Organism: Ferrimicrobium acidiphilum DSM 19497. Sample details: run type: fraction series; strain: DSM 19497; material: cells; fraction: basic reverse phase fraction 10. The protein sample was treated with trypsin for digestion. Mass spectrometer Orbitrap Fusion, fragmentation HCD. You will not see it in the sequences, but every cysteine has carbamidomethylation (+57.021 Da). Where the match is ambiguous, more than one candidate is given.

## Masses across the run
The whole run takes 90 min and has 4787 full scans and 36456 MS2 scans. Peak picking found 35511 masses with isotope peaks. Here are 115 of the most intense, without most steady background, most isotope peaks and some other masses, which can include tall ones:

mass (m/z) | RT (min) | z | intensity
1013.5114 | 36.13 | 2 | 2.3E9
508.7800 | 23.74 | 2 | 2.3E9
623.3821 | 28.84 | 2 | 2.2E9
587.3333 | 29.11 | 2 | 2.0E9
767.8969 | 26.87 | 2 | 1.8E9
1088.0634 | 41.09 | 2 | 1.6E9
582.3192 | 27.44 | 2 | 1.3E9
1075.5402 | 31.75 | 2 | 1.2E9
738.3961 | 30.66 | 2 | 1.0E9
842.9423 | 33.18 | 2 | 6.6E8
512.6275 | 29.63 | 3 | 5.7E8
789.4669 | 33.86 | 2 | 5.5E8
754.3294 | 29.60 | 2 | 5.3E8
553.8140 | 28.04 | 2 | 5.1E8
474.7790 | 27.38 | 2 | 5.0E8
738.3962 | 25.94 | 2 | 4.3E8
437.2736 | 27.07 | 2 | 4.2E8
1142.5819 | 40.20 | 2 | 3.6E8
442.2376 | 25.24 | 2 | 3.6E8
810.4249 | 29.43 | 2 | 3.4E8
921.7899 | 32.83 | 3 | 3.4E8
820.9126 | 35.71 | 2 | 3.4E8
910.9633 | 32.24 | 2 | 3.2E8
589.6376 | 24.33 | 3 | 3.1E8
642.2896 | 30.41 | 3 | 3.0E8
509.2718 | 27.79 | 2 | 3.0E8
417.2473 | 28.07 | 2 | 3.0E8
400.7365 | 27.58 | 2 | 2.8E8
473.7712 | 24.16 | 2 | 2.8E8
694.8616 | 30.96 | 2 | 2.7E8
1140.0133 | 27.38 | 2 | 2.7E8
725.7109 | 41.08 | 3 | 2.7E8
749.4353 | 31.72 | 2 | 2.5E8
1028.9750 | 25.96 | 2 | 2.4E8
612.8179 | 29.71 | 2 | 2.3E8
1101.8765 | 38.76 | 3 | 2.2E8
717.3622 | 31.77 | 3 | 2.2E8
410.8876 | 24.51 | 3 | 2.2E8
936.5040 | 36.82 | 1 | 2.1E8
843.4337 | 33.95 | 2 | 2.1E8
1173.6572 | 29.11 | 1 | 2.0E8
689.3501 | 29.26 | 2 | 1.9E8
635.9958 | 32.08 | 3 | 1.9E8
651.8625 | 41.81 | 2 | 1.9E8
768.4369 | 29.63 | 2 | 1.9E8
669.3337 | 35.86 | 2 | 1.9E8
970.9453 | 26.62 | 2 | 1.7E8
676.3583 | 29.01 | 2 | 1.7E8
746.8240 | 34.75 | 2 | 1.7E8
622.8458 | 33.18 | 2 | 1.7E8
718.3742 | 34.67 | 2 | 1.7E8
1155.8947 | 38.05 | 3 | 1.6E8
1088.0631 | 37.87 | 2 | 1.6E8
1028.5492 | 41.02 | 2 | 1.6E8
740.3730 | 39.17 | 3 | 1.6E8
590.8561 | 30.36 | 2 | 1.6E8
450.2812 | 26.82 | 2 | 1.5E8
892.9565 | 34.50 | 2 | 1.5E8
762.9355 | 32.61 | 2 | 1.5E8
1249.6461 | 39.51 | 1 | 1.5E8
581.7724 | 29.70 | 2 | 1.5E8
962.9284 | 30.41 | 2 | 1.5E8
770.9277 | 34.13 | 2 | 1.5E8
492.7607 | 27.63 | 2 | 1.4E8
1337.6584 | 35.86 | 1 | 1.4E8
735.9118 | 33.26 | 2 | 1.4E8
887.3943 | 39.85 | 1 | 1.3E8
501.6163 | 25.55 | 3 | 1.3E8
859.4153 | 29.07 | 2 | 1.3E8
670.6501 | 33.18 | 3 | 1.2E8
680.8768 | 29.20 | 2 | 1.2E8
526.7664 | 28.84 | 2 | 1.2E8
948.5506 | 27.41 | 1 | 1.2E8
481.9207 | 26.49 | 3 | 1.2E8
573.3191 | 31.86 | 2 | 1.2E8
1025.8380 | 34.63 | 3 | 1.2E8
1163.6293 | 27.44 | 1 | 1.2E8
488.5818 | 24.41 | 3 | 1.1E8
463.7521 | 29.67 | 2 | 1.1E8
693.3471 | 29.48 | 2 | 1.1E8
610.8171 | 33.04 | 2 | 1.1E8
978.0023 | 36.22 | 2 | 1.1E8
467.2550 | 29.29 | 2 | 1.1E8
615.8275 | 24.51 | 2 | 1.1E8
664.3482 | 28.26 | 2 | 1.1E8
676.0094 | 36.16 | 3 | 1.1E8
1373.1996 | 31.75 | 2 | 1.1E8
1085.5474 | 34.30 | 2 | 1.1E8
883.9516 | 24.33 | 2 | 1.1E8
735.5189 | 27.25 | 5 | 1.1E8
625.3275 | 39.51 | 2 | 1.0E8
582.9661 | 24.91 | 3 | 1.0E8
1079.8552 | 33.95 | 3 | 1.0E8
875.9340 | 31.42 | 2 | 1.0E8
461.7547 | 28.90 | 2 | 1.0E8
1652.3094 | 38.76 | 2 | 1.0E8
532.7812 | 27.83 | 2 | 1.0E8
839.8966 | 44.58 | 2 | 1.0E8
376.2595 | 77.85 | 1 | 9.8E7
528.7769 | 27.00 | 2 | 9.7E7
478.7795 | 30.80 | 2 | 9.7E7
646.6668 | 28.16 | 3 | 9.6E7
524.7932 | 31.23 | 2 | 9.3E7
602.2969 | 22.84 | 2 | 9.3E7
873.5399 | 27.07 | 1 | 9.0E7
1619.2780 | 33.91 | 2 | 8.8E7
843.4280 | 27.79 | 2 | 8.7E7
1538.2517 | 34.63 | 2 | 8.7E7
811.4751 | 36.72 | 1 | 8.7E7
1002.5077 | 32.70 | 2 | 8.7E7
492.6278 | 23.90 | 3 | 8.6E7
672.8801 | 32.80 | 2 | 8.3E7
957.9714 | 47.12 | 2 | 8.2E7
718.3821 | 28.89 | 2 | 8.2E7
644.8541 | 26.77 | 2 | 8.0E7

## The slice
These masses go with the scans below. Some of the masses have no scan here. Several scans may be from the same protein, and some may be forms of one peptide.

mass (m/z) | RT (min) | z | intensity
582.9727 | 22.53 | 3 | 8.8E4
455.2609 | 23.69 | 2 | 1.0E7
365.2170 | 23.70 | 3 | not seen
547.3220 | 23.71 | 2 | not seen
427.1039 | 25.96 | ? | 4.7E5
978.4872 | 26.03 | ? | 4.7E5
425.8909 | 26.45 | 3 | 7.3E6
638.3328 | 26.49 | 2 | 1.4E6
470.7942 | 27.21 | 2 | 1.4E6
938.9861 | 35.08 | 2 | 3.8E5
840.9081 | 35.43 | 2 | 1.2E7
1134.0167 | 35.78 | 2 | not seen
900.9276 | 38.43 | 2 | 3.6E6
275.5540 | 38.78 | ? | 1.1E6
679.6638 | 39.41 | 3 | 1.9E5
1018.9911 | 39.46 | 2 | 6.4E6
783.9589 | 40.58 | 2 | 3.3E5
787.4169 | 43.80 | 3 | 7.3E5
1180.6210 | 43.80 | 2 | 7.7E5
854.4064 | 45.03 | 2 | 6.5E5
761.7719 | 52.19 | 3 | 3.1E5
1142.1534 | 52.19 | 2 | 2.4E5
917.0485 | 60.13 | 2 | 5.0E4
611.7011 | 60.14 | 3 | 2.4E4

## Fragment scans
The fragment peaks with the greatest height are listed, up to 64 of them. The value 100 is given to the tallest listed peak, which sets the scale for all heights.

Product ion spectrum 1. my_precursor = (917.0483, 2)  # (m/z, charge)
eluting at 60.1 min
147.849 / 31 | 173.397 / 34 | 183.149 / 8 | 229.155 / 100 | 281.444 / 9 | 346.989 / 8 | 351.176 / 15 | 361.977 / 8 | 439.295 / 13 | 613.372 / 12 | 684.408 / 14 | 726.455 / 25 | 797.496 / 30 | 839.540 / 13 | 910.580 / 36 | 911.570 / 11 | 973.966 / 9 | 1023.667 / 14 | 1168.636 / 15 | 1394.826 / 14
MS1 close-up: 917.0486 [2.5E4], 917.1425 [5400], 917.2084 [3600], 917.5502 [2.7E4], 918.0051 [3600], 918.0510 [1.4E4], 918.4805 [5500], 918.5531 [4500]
Leading candidate: LIPLFAALALQDQPLPL
ID confidence: 0.90
Protein: dTDP-glucose 4,6-dehydratase (rffG1, A0A0D8FY04)
Peaks accounted for: 229.16 y2; 910.58 b9; 726.46 b7; 1023.67 b10; 1394.83 b13; 439.30 y4; 839.54 b8; 613.37 PLFAAL internal

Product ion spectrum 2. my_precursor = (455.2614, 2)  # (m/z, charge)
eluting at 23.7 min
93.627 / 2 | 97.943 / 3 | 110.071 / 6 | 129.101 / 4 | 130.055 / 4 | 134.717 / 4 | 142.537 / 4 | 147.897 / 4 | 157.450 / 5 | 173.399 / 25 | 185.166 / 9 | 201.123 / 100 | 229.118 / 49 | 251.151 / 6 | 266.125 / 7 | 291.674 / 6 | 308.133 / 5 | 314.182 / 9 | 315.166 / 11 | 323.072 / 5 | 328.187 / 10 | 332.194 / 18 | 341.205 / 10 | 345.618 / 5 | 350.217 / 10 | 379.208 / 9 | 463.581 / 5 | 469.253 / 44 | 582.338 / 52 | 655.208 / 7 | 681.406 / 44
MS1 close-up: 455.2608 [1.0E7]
Leading candidate: DLVIHQGK
ID confidence: 0.95
Protein: dTDP-glucose 4,6-dehydratase (rffG1, A0A0D8FY04)
Peaks accounted for: 201.12 a2; 582.34 y5; 229.12 b2; 681.41 y6; 469.25 y4; 332.19 y3; 315.17 y3-NH3; 328.19 b3; 341.21 y6²⁺; 350.22 VIH internal; 379.21 IHQ internal; 314.18 y3-H2O; 266.13 HQ internal; 291.67 y5²⁺; 251.15 IH internal; 110.07 imm H; 129.10 y1-H2O

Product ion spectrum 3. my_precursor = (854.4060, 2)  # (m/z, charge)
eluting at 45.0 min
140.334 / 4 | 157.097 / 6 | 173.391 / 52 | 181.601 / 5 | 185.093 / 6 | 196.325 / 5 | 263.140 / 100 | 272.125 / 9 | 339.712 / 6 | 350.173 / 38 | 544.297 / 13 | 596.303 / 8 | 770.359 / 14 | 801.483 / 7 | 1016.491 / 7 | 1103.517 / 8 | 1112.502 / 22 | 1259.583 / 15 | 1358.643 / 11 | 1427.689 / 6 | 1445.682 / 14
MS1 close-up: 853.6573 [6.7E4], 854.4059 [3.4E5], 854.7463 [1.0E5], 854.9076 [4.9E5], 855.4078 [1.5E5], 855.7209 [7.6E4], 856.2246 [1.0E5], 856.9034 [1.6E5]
Leading candidate: GVDAPICDQGVFVSPF
ID confidence: 0.90
Protein: DUF4232 domain-containing protein (FEAC_30090, A0A0D8FQ44)
Peaks accounted for: 263.14 y2; 350.17 y3; 1112.50 b11; 1259.58 b12; 1445.68 b14; 1358.64 b13; 272.13 b3; 596.30 y5; 185.09 SP internal; 157.10 b2

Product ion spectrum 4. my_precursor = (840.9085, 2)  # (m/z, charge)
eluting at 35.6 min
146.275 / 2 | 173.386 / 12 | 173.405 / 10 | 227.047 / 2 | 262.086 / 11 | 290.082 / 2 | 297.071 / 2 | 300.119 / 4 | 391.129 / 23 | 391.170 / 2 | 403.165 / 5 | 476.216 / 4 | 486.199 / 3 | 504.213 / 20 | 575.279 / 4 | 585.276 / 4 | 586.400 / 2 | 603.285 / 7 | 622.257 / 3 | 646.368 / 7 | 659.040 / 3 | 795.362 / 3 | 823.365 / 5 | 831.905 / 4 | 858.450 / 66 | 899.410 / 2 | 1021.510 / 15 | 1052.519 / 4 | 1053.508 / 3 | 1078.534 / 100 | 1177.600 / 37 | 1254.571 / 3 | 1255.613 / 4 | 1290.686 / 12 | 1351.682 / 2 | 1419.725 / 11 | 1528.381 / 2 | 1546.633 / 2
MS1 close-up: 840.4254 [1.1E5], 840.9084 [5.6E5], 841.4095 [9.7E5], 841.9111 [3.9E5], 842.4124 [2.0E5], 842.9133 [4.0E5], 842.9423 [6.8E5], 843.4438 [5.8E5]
Leading candidate: TCELVGYPDVQMLR
ID confidence: 0.99
Protein: DUF4232 domain-containing protein (FEAC_30090, A0A0D8FQ44)
Peaks accounted for: 1078.53 y9; 858.45 y7; 1177.60 y10; 391.13 b3; 504.21 b4; 1021.51 y8; 1290.69 y11; 1419.73 y12; 262.09 b2; 646.37 y5; 603.29 b5; 403.17 CEL internal; 823.37 b7; 476.22 a4; 585.28 b5-H2O; 831.91 p-H2O²⁺; 486.20 b4-H2O; 290.08 CE internal

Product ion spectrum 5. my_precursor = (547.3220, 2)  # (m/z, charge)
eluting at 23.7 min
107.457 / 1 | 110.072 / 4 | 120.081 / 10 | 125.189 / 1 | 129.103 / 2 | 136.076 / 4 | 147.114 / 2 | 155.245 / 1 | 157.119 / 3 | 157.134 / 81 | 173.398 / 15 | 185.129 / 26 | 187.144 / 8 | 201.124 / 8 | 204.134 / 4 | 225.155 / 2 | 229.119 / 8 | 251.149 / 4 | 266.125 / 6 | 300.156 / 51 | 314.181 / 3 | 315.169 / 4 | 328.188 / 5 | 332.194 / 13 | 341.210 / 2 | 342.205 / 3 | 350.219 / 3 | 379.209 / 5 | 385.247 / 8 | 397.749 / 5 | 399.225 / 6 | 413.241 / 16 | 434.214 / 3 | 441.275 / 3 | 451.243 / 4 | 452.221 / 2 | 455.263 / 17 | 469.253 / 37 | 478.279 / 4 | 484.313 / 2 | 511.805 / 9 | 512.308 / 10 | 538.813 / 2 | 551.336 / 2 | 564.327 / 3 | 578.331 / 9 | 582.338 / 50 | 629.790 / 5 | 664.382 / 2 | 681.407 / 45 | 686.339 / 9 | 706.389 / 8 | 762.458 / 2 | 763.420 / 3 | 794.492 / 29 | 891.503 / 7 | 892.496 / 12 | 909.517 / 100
Against scan 2, this peptide measures about 184.12 Da heavier. Shared peaks include scan 2's y3, y4, y5, y6 and y6²⁺. Moved by the same mass: scan 2's b2 to 413.24 (b4 here), b3 to 512.31 (b5 here).
Leading candidate: AIDLVIHQGK
ID confidence: 0.99
Protein: dTDP-glucose 4,6-dehydratase (rffG1, A0A0D8FY04)
Peaks accounted for: 909.52 y8; 157.13 a2; 300.16 b3; 582.34 y5; 681.41 y6; 469.25 y4; 794.49 y7; 185.13 b2; 455.26 y8²⁺; 413.24 b4; 332.19 y3; 892.50 y8-NH3; 512.31 b5; 511.81 y9²⁺; 229.12 ID internal; 385.25 a4; 201.12 ID-CO internal; 891.50 y8-H2O; 266.13 HQ internal; 328.19 DLV internal; 379.21 IHQ internal; 397.75 y7²⁺; 478.28 VIHQ internal; 315.17 y3-NH3; 110.07 imm H; 204.13 y2; 451.24 y4-H2O; 251.15 IH internal; 350.22 VIH internal; 314.18 y3-H2O; 342.21 IDL internal; 441.28 IDLV internal; 664.38 y6-NH3; 484.31 a5; 341.21 y6²⁺; 762.46 b7; 538.81 p-NH3²⁺; 147.11 y1; 129.10 y1-H2O

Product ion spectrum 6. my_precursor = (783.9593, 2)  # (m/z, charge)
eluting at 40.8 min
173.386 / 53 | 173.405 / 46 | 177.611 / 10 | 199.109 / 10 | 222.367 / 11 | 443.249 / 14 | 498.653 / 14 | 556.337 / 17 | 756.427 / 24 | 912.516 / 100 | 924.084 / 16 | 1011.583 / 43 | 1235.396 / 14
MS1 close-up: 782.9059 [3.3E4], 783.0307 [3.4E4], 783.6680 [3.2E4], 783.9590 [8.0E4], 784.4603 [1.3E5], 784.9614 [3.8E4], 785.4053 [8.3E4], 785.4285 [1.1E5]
Leading candidate: TVIELVGVEPQ(deam)LLR
ID confidence: 0.85
Runners-up: another sequence or form, 0.15
Protein: PilZ domain protein (FEAC_09480, A0A0D8FVW9)
Peaks accounted for: 912.52 y8; 1011.58 y9; 756.43 y6; 556.34 b5; 443.25 b4

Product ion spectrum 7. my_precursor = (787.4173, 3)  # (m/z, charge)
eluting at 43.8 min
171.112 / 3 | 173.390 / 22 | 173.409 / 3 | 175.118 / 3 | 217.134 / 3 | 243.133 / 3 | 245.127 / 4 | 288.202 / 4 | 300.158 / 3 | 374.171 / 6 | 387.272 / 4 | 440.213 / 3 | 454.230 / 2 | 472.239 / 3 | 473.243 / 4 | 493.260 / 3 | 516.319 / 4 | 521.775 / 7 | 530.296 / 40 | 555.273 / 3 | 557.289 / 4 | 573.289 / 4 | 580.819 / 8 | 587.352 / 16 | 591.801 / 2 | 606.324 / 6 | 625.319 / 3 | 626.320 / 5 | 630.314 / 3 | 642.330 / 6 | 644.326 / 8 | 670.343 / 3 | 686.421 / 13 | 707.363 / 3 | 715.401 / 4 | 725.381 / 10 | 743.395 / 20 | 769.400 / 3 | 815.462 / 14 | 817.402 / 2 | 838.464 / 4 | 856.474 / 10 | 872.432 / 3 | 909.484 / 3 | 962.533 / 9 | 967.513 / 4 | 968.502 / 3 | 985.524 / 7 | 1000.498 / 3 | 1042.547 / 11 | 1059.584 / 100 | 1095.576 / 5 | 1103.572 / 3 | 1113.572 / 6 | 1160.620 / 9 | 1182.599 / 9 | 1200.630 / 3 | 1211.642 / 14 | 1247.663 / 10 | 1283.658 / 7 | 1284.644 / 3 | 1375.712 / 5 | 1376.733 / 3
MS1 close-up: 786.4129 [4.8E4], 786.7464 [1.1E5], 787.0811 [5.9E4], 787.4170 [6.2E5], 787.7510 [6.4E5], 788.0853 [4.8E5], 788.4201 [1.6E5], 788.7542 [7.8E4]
Leading candidate: LGATETAVIEGASTPFEVAEVLR
ID confidence: 0.99
Protein: Hydroxyacylglutathione hydrolase (gloB2, A0A0D8FVA7)
Peaks accounted for: 1059.58 y9; 530.30 y9²⁺; 743.40 b8; 587.35 y5; 815.46 y7; 686.42 y6; 1042.55 b11; 1247.66 y11; 725.38 b8-H2O; 856.47 b9; 962.53 y8; 1160.62 y10; 1182.60 b13-H2O; 580.82 y10²⁺; 644.33 b7; 521.78 y9-NH3²⁺; 1283.66 b14-H2O; 985.52 b10; 374.17 PFE internal; 1113.57 b12; 1375.71 y13; 626.32 b7-H2O; 1095.58 y21²⁺; 473.24 PFEV internal; 288.20 y2; 387.27 y3; 838.46 b9-H2O; 573.29 b6; 967.51 b10-H2O; 516.32 y4; 245.13 PF internal; 715.40 a8; 1200.63 b13; 171.11 b2; 243.13 IE internal; 472.24 b5; 217.13 PF-CO internal; 175.12 y1; 555.27 b6-H2O; 300.16 IEG internal; 454.23 b5-H2O

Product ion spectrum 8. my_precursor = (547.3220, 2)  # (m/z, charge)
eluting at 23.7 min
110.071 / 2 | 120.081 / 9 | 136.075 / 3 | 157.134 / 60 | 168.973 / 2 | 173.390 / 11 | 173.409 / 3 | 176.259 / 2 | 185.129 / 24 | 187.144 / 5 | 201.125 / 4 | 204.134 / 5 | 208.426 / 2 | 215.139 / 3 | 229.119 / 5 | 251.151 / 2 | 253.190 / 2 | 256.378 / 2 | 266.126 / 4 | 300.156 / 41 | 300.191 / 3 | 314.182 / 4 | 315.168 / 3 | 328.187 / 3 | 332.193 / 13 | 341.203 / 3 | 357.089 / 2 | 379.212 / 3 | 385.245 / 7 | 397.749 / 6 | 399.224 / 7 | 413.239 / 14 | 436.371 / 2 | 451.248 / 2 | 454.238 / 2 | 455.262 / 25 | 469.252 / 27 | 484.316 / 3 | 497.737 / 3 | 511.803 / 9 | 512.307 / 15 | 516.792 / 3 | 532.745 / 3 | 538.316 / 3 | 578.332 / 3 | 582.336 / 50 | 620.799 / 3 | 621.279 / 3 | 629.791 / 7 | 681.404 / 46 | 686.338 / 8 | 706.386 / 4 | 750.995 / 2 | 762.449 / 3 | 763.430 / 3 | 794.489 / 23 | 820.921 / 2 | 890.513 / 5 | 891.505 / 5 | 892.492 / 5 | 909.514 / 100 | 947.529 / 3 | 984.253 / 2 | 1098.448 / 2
Same precursor as scan 5 and at about the same time. Shared peaks include scan 5's y5, y6, y6²⁺, y7, y7²⁺, y8, y8²⁺ and y9²⁺.
Leading candidate: AIDLVIHQGK
ID confidence: 0.99
Protein: dTDP-glucose 4,6-dehydratase (rffG1, A0A0D8FY04)
Peaks accounted for: 909.51 y8; 157.13 a2; 582.34 y5; 681.40 y6; 300.16 b3; 469.25 y4; 455.26 y8²⁺; 185.13 b2; 794.49 y7; 512.31 b5; 413.24 b4; 332.19 y3; 511.80 y9²⁺; 385.25 a4; 397.75 y7²⁺; 229.12 ID internal; 891.51 y8-H2O; 890.51 b8; 892.49 y8-NH3; 204.13 y2; 314.18 y3-H2O; 201.13 ID-CO internal; 266.13 HQ internal; 341.20 y6²⁺; 328.19 DLV internal; 538.32 p-H2O²⁺; 315.17 y3-NH3; 484.32 a5; 762.45 b7; 947.53 b9; 251.15 IH internal; 110.07 imm H

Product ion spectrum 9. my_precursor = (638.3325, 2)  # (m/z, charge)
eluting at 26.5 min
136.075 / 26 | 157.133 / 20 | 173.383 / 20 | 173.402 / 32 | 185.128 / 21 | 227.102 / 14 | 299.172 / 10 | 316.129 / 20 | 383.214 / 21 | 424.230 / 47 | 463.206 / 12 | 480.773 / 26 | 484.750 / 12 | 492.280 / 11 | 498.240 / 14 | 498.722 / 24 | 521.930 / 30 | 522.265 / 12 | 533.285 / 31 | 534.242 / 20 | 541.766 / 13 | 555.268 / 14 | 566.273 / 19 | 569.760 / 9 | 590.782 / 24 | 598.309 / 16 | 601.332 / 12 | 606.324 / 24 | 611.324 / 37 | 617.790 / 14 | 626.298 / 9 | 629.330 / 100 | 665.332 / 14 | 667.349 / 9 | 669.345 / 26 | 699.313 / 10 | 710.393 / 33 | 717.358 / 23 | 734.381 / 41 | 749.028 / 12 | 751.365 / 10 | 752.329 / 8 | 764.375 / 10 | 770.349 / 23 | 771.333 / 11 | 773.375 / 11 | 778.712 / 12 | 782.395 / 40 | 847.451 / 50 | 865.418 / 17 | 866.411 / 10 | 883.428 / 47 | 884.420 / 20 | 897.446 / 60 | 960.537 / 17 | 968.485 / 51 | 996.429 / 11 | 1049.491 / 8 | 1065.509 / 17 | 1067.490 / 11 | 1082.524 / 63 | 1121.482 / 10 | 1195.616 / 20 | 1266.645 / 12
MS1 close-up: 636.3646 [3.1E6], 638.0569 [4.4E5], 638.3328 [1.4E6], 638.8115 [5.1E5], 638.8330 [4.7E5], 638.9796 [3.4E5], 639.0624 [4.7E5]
Leading candidate: EWIHVLDHAR
ID confidence: 0.99
Protein: dTDP-glucose 4,6-dehydratase (rffG1, A0A0D8FY04)
Peaks accounted for: 629.33 p-H2O²⁺; 847.45 y7; 424.23 y7²⁺; 611.32 y5; 710.39 y6; 480.77 y8²⁺; 383.21 y3; 316.13 b2; 566.27 b4; 960.54 y8; 498.24 y4; 665.33 b5

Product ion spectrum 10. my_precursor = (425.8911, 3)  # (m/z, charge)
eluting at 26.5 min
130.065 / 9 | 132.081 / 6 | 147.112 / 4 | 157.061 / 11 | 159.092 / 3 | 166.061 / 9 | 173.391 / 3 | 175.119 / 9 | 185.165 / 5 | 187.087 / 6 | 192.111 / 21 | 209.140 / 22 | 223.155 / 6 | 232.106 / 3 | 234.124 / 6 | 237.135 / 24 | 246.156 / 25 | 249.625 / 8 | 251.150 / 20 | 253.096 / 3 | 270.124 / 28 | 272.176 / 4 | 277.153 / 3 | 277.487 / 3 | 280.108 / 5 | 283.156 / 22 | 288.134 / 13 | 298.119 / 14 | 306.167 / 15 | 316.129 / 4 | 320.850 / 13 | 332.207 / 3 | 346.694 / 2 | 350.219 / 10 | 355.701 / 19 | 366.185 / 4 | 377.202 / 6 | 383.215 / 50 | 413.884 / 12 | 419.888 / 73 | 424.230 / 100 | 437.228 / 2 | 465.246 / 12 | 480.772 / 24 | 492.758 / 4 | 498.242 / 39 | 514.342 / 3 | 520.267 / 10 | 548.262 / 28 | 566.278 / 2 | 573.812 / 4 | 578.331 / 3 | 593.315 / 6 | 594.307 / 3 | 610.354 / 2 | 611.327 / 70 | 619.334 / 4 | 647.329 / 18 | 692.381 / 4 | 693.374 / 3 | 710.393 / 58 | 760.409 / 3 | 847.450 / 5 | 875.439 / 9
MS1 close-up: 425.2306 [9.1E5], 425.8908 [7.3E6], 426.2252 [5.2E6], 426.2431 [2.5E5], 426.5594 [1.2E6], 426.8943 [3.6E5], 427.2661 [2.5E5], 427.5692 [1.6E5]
The same neutral mass as scan 9, at another charge and at about the same time. Recurring here: that scan's b2, y3, y4, y5, y6, y7, y7²⁺ and y8²⁺.
Leading candidate: EWIHVLDHAR
ID confidence: 0.99
Protein: dTDP-glucose 4,6-dehydratase (rffG1, A0A0D8FY04)
Peaks accounted for: 424.23 y7²⁺; 419.89 p-H2O³⁺; 611.33 y5; 710.39 y6; 383.22 y3; 498.24 y4; 548.26 b4-H2O; 246.16 y2; 237.14 HV internal; 480.77 y8²⁺; 283.16 y7³⁺; 209.14 HV-CO internal; 192.11 y3²⁺; 251.15 IH internal; 355.70 y6²⁺; 647.33 b5-H2O; 306.17 y5²⁺; 298.12 b2-H2O; 320.85 y8³⁺; 288.13 a2; 465.25 HVLD internal; 350.22 IHV internal; 175.12 y1; 875.44 b7-H2O; 249.63 y4²⁺; 223.16 IH-CO internal; 593.32 y5-H2O; 847.45 y7; 573.81 y9²⁺; 692.38 y6-H2O; 366.19 y3-NH3; 316.13 b2; 159.09 imm W; 253.10 DH internal; 693.37 y6-NH3; 760.41 b6-H2O; 346.69 y6-H2O²⁺; 437.23 WIH internal

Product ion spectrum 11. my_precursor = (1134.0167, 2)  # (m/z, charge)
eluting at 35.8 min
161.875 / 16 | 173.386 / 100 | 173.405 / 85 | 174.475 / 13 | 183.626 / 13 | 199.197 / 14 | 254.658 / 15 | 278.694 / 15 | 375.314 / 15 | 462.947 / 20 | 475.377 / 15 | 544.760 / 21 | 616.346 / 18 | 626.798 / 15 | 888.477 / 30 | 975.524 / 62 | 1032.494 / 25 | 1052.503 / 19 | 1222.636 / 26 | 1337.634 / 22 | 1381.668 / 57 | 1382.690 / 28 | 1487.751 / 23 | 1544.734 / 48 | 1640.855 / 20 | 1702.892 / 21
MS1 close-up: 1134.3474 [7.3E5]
Leading candidate: unidentified

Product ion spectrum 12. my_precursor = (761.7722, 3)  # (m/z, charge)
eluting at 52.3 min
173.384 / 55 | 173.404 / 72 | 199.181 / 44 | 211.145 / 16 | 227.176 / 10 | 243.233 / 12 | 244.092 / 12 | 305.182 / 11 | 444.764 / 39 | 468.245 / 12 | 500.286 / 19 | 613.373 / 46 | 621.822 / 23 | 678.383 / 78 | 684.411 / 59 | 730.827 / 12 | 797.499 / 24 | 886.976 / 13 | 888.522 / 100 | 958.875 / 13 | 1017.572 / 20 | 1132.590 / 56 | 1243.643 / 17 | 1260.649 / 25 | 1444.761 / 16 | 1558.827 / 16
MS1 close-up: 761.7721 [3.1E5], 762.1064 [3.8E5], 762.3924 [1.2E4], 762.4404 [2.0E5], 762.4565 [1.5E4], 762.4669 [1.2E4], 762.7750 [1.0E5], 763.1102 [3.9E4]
Leading candidate: LIPLFAALALQDQ(deam)PLPLYASK
ID confidence: 0.90
Protein: dTDP-glucose 4,6-dehydratase (rffG1, A0A0D8FY04)
Peaks accounted for: 888.52 y8; 678.38 y6; 1132.59 y10; 613.37 PLFAAL internal; 199.18 a2; 444.76 y8²⁺; 1260.65 y11; 621.82 y11-H2O²⁺; 1017.57 y9; 500.29 PLFAA internal; 1444.76 y13; 211.15 IP internal; 468.25 y4; 244.09 QD internal; 305.18 y3; 227.18 b2

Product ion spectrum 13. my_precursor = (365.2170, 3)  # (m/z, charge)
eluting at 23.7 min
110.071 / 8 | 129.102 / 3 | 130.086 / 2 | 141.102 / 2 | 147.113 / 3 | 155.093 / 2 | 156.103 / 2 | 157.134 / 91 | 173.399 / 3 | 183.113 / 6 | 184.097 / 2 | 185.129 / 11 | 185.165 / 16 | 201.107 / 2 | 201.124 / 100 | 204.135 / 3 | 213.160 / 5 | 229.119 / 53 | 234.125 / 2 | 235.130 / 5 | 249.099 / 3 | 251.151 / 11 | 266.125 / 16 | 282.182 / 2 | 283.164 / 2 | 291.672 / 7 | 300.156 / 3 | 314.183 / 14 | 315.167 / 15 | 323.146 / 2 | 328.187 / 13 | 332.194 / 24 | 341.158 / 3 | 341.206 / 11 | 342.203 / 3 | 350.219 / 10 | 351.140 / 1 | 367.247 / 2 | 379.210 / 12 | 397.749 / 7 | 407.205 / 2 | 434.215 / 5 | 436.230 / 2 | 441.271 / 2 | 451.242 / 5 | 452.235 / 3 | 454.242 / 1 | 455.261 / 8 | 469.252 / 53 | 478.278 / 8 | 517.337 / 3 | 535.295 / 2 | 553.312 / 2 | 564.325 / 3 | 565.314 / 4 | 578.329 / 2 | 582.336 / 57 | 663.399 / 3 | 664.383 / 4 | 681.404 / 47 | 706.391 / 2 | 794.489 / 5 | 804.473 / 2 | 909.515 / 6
The same neutral mass as scan 5, in a different charge state and at about the same time. Shared peaks include scan 5's y4, y5, y6, y6²⁺, y7, y7²⁺, y8 and y8²⁺.
Leading candidate: AIDLVIHQGK
ID confidence: 0.99
Protein: dTDP-glucose 4,6-dehydratase (rffG1, A0A0D8FY04)
Peaks accounted for: 201.12 ID-CO internal; 157.13 a2; 582.34 y5; 229.12 ID internal; 469.25 y4; 681.40 y6; 332.19 y3; 266.13 HQ internal; 185.17 LV-CO internal; 315.17 y3-NH3; 314.18 y3-H2O; 328.19 DLV internal; 379.21 IHQ internal; 341.21 y6²⁺; 251.15 IH internal; 185.13 b2; 350.22 VIH internal; 455.26 y8²⁺; 110.07 imm H; 478.28 VIHQ internal; 397.75 y7²⁺; 291.67 y5²⁺; 909.52 y8; 794.49 y7; 451.24 y4-H2O; 213.16 LV internal; 235.13 y4²⁺; 664.38 y6-NH3; 565.31 y5-NH3; 300.16 b3; 204.14 y2; 342.20 IDL internal; 129.10 y1-H2O; 147.11 y1; 436.23 IHQG internal; 323.15 HQG internal; 130.09 y1-NH3; 441.27 IDLV internal

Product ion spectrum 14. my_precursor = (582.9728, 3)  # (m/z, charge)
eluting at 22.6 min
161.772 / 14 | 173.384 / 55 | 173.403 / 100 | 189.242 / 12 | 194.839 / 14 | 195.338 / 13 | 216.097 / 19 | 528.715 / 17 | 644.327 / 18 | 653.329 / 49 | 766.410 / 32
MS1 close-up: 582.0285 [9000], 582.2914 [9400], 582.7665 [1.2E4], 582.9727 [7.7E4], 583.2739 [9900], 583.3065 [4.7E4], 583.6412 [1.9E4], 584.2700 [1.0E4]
Leading candidate: SQLLPAHGTPTAGFHGR
ID confidence: 0.60
Runners-up: another sequence or form, 0.40
Protein: Hydroxyacylglutathione hydrolase (gloB2, A0A0D8FVA7), if the peptide is right
Peaks accounted for: 653.33 y13²⁺; 766.41 y15²⁺; 216.10 b2; 644.33 y6

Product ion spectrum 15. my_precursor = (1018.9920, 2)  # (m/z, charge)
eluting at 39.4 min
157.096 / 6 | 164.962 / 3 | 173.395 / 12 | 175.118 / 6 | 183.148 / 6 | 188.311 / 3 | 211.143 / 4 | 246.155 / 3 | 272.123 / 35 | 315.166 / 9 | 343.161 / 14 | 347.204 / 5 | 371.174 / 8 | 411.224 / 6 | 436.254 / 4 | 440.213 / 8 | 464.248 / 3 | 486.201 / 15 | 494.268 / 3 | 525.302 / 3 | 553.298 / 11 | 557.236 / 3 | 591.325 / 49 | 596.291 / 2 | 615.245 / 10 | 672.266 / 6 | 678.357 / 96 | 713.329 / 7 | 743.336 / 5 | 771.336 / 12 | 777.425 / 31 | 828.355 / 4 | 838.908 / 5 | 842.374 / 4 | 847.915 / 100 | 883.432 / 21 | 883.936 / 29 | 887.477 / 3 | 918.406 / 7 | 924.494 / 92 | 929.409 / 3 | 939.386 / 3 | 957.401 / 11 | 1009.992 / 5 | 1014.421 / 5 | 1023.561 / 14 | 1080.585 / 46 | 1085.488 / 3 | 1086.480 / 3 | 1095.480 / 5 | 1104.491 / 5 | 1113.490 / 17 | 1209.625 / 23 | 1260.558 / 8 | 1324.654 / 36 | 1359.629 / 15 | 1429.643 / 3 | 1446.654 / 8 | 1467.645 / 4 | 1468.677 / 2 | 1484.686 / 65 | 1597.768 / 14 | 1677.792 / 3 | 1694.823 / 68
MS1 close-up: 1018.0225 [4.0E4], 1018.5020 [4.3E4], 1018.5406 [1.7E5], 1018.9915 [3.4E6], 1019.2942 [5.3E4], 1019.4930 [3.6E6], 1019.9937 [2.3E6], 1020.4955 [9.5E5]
Leading candidate: GVDAPICDQ(deam)GVFVSPFTAR
ID confidence: 0.99
Protein: DUF4232 domain-containing protein (FEAC_30090, A0A0D8FQ44)
Peaks accounted for: 847.92 y15²⁺; 678.36 y6; 924.49 y8; 1694.82 y15; 1484.69 y13; 591.33 y5; 1080.59 y10; 1324.65 y12; 272.12 b3; 777.43 y7; 883.94 y16²⁺ 13C; 1209.63 y11; 883.43 y16²⁺; 1113.49 b11; 486.20 PICD internal; 1359.63 b13; 343.16 b4; 1597.77 y14; 1023.56 y9; 957.40 b9; 553.30 b6; 615.25 PICDQ(deam) internal; 315.17 a4; 1260.56 b12; 1446.65 b14; 440.21 b5; 371.17 PIC internal; 713.33 b7; 672.27 PICDQ(deam)G internal; 157.10 b2; 175.12 y1; 183.15 PI-CO internal; 347.20 y3; 1014.42 b10; 1095.48 b11-H2O; 1009.99 p-H2O²⁺; 838.91 y15-H2O²⁺; 828.36 b8; 211.14 PI internal; 1467.65 y13-NH3; 525.30 a6; 246.16 y2; 939.39 b9-H2O; 1429.64 b14-NH3; 494.27 y4; 1677.79 y15-NH3; 1085.49 a11; 929.41 a9

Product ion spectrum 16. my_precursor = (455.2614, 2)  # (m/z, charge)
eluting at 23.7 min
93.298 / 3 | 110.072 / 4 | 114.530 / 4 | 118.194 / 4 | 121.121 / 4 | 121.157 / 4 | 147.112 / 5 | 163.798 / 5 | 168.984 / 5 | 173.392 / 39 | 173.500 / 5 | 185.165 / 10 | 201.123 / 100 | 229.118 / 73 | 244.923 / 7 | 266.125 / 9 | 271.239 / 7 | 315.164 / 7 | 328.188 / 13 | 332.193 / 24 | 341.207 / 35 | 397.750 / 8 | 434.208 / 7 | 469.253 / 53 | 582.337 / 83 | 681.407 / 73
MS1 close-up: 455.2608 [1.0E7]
The same precursor as scan 2 and at about the same time. Shared peaks include that scan's b2, b3, y3, y4, y5, y6 and y6²⁺.
Leading candidate: DLVIHQGK
ID confidence: 0.99
Protein: dTDP-glucose 4,6-dehydratase (rffG1, A0A0D8FY04)
Peaks accounted for: 201.12 a2; 582.34 y5; 681.41 y6; 229.12 b2; 469.25 y4; 341.21 y6²⁺; 332.19 y3; 328.19 b3; 266.13 HQ internal; 397.75 y7²⁺; 315.16 y3-NH3; 147.11 y1; 110.07 imm H

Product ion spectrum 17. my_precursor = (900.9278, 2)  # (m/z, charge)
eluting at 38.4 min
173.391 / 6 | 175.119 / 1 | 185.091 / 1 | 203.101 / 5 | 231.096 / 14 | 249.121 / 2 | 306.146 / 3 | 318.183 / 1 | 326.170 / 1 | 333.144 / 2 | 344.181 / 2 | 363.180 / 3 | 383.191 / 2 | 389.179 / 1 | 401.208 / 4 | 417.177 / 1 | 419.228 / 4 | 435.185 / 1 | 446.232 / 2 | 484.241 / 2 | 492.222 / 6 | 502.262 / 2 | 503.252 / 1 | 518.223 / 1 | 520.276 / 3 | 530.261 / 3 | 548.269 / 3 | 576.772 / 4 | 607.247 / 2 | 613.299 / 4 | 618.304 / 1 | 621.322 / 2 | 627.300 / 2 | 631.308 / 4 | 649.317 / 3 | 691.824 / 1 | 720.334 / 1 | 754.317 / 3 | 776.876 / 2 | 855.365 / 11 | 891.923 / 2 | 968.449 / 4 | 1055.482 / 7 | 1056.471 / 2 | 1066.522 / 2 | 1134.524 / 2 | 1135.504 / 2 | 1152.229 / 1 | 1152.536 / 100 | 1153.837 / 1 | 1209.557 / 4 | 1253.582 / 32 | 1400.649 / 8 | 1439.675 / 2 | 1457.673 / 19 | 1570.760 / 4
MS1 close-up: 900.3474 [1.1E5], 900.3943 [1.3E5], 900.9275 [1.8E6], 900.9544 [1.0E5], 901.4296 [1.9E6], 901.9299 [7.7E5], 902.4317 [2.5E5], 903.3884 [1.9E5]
Leading candidate: TELGFTPSITFDEGMR
ID confidence: 0.99
Protein: dTDP-glucose 4,6-dehydratase (rffG1, A0A0D8FY04)
Peaks accounted for: 1152.54 y10; 1253.58 y11; 1457.67 y13; 231.10 b2; 855.37 y7; 1400.65 y12; 1055.48 y9; 492.22 y4; 203.10 a2; 576.77 y10²⁺; 1570.76 y14; 968.45 y8; 419.23 LGFT internal; 631.31 b6-H2O; 363.18 y3; 649.32 b6; 548.27 b5; 520.28 a5; 306.15 GFT internal; 754.32 y6; 530.26 b5-H2O; 776.88 y14-H2O²⁺; 344.18 b3; 1134.52 y10-H2O; 891.92 p-H2O²⁺; 1135.50 y10-NH3; 249.12 FT internal; 621.32 a6; 383.19 b4-H2O; 607.25 y5; 1439.68 y13-H2O; 627.30 y11²⁺; 326.17 b3-H2O; 720.33 y13-H2O²⁺; 318.18 LGF internal; 185.09 PS internal; 691.82 y12-H2O²⁺; 175.12 y1

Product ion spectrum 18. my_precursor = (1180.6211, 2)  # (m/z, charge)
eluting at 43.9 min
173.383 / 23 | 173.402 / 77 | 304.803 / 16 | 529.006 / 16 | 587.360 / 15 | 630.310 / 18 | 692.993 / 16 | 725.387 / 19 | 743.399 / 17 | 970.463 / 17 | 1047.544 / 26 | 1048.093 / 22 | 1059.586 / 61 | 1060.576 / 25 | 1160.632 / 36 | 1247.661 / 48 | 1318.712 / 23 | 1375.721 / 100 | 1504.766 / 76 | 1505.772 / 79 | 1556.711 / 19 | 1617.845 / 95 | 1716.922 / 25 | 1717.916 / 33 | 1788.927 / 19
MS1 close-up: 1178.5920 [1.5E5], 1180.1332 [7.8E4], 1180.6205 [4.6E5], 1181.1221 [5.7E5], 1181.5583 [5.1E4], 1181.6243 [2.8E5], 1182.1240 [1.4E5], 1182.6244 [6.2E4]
The same neutral mass as scan 7, at another charge and at about the same time. Shared peaks include scan 7's b8, y5, y9, y10, y11 and y13.
Leading candidate: LGATETAVIEGASTPFEVAEVLR
ID confidence: 0.90
Protein: Hydroxyacylglutathione hydrolase (gloB2, A0A0D8FVA7)
Peaks accounted for: 1375.72 y13; 1617.85 y15; 1505.77 y14 13C; 1504.77 y14; 1059.59 y9; 1247.66 y11; 1160.63 y10; 1717.92 y16 13C; 1716.92 y16; 1318.71 y12; 725.39 b8-H2O; 743.40 b8; 587.36 y5

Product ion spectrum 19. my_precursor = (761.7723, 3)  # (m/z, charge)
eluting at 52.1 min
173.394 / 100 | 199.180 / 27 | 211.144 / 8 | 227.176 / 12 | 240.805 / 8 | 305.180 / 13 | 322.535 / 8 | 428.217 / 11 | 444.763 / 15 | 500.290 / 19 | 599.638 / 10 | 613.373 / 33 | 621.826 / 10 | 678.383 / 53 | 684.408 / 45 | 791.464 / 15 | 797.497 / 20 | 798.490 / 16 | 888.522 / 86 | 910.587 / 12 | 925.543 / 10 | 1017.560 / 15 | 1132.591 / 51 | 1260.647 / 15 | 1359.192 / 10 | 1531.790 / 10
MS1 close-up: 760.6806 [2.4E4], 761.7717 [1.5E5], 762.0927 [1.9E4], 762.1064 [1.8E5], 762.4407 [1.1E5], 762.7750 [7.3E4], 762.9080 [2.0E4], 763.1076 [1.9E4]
Same precursor as scan 12 and at about the same time. Recurring here: that scan's b2, y3, y6, y8, y8²⁺, y9, y10 and y11.
Leading candidate: LIPLFAALALQDQ(deam)PLPLYASK
ID confidence: 0.90
Protein: dTDP-glucose 4,6-dehydratase (rffG1, A0A0D8FY04)
Peaks accounted for: 888.52 y8; 678.38 y6; 1132.59 y10; 613.37 PLFAAL internal; 199.18 a2; 500.29 PLFAA internal; 444.76 y8²⁺; 1260.65 y11; 1017.56 y9; 791.46 y7; 305.18 y3; 227.18 b2; 910.59 b9; 428.22 ALQD internal; 621.83 y11-H2O²⁺; 211.14 IP internal

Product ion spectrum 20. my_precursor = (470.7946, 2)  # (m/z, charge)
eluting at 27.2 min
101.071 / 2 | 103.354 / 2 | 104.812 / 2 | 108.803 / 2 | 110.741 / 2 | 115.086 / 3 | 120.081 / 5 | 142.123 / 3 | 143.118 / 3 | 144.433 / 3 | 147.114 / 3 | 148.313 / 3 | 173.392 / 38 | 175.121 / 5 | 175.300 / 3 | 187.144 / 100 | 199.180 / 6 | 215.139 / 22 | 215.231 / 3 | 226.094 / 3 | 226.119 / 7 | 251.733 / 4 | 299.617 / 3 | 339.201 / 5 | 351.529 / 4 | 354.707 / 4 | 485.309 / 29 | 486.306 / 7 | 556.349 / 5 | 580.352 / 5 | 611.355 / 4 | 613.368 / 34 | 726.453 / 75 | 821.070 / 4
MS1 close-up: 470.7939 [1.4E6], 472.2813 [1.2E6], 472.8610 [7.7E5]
Leading candidate: TILGAPQLK
ID confidence: 0.99
Protein: Vitamin B12-dependent ribonucleotide reductase (nrdJ, A0A0D8FYV7)
Peaks accounted for: 187.14 a2; 726.45 y7; 613.37 y6; 485.31 y4; 215.14 b2; 226.12 PQ internal; 556.35 y5; 339.20 PQL internal; 147.11 y1; 101.07 imm Q

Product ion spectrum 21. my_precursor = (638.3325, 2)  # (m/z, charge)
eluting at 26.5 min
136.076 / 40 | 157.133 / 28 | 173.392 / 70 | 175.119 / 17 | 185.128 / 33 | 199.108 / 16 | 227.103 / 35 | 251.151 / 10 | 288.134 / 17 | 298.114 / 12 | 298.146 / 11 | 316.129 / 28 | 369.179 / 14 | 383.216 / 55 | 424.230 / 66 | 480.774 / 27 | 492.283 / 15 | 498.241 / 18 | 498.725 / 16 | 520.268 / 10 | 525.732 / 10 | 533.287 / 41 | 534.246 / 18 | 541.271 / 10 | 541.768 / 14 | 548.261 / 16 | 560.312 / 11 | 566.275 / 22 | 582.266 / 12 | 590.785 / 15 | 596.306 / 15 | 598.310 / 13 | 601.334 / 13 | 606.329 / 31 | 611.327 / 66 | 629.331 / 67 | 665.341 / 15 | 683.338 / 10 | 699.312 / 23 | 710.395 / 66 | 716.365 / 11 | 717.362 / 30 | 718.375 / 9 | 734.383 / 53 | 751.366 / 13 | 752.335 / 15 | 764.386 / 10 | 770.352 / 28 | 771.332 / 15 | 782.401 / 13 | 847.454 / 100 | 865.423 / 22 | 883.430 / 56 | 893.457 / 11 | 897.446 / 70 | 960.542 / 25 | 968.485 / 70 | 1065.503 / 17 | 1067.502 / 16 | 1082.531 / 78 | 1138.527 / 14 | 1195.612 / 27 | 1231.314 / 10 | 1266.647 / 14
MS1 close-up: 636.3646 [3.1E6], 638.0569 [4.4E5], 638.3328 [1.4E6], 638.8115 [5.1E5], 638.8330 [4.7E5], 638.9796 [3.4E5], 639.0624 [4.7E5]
The same precursor as scan 9 and at about the same time. Shared peaks include that scan's y3, y4, y5, y6, y7, y7²⁺, y8 and y8²⁺.
Leading candidate: EWIHVLDHAR
ID confidence: 0.99
Protein: dTDP-glucose 4,6-dehydratase (rffG1, A0A0D8FY04)
Peaks accounted for: 847.45 y7; 629.33 p-H2O²⁺; 424.23 y7²⁺; 710.40 y6; 611.33 y5; 383.22 y3; 316.13 b2; 480.77 y8²⁺; 960.54 y8; 566.28 b4; 498.24 y4; 288.13 a2; 175.12 y1; 548.26 b4-H2O; 665.34 b5; 893.46 b7

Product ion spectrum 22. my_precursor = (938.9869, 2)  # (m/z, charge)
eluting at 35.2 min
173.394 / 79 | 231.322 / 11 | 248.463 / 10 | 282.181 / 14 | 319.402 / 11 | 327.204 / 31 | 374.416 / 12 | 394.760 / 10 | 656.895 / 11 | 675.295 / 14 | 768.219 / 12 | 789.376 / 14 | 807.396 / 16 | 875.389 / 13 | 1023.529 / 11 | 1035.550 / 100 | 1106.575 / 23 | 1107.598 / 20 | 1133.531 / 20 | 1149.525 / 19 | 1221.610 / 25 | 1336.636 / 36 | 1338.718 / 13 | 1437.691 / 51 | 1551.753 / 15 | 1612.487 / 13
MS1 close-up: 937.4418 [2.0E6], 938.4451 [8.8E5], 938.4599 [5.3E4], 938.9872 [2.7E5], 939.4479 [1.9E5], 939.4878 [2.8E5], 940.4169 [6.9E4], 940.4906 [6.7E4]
Leading candidate: IVNLTDDAPTSVYEIAR
ID confidence: 0.90
Protein: 3 beta-hydroxysteroid dehydrogenase/delta 5-->4-isomerase (FEAC_13300, A0A0D8FVM6)
Peaks accounted for: 1035.55 y9; 1437.69 y13; 1336.64 y12; 327.20 b3; 1221.61 y11; 1106.58 y10

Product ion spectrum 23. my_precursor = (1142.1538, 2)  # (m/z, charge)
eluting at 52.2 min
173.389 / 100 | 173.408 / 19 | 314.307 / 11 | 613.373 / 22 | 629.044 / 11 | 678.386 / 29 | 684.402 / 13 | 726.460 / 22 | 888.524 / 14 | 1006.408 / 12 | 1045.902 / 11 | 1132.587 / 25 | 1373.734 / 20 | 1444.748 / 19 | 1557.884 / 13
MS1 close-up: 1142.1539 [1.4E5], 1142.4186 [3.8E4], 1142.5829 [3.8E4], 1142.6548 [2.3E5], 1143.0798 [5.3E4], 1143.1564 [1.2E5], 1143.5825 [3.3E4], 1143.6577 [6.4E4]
The same neutral mass as scan 12, at another charge and at about the same time. The peaks in common include scan 12's y6, y8 and y10.
Leading candidate: LIPLFAALALQDQ(deam)PLPLYASK
ID confidence: 0.75
Runners-up: LIPLFAALALQ(deam)DQPLPLYASK, 0.15
Protein: dTDP-glucose 4,6-dehydratase (rffG1, A0A0D8FY04)
Peaks accounted for, assuming the first: 678.39 y6; 1132.59 y10; 726.46 b7; 613.37 PLFAAL internal; 1373.73 y12; 888.52 y8

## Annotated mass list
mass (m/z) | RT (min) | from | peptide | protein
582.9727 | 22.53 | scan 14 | SQLLPAHGTPTAGFHGR (uncertain) | gloB2, if the peptide is right
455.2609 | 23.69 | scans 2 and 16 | DLVIHQGK | rffG1
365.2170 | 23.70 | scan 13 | AIDLVIHQGK | rffG1
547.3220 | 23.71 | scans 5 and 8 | AIDLVIHQGK | rffG1
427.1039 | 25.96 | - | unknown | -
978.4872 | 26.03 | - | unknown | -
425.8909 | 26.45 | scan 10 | EWIHVLDHAR | rffG1
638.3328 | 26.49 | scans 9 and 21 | EWIHVLDHAR | rffG1
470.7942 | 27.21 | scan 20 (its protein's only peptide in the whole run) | TILGAPQLK | nrdJ (rests on one peptide)
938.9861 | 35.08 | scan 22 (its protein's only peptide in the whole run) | IVNLTDDAPTSVYEIAR | 3 beta-hydroxysteroid dehydrogenase/delta 5-->4-isomerase (A0A0D8FVM6) (rests on one peptide)
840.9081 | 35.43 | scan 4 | TCELVGYPDVQMLR | DUF4232 domain-containing protein (A0A0D8FQ44)
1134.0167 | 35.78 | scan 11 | unknown | -
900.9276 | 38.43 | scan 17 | TELGFTPSITFDEGMR | rffG1
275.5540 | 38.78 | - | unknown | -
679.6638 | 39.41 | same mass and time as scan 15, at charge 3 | GVDAPICDQ(deam)GVFVSPFTAR | DUF4232 domain-containing protein (A0A0D8FQ44)
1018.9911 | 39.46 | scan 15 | GVDAPICDQ(deam)GVFVSPFTAR | DUF4232 domain-containing protein (A0A0D8FQ44)
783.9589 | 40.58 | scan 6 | TVIELVGVEPQ(deam)LLR | PilZ domain protein (A0A0D8FVW9)
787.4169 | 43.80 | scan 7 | LGATETAVIEGASTPFEVAEVLR | gloB2
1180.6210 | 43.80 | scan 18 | LGATETAVIEGASTPFEVAEVLR | gloB2
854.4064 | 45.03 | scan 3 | GVDAPICDQGVFVSPF | DUF4232 domain-containing protein (A0A0D8FQ44)
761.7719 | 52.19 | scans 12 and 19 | LIPLFAALALQDQ(deam)PLPLYASK | rffG1
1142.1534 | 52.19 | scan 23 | LIPLFAALALQDQ(deam)PLPLYASK (site uncertain) | rffG1
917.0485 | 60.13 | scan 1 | LIPLFAALALQDQPLPL | rffG1
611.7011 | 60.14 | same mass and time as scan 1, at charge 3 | LIPLFAALALQDQPLPL | rffG1

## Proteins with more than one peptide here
- Scans 1, 2, 5, 8, 9, 10, 12, 13, 16, 17, 19, 21 and 23: 6 peptides of dTDP-glucose 4,6-dehydratase (rffG1, A0A0D8FY04). These scans cover residues 191-211, 216-235 and 290-305 of its 337 residues.
- Scans 3, 4 and 15: 3 peptides of DUF4232 domain-containing protein (FEAC_30090, A0A0D8FQ44). These scans cover residues 120-133 and 208-226 of its 233 residues.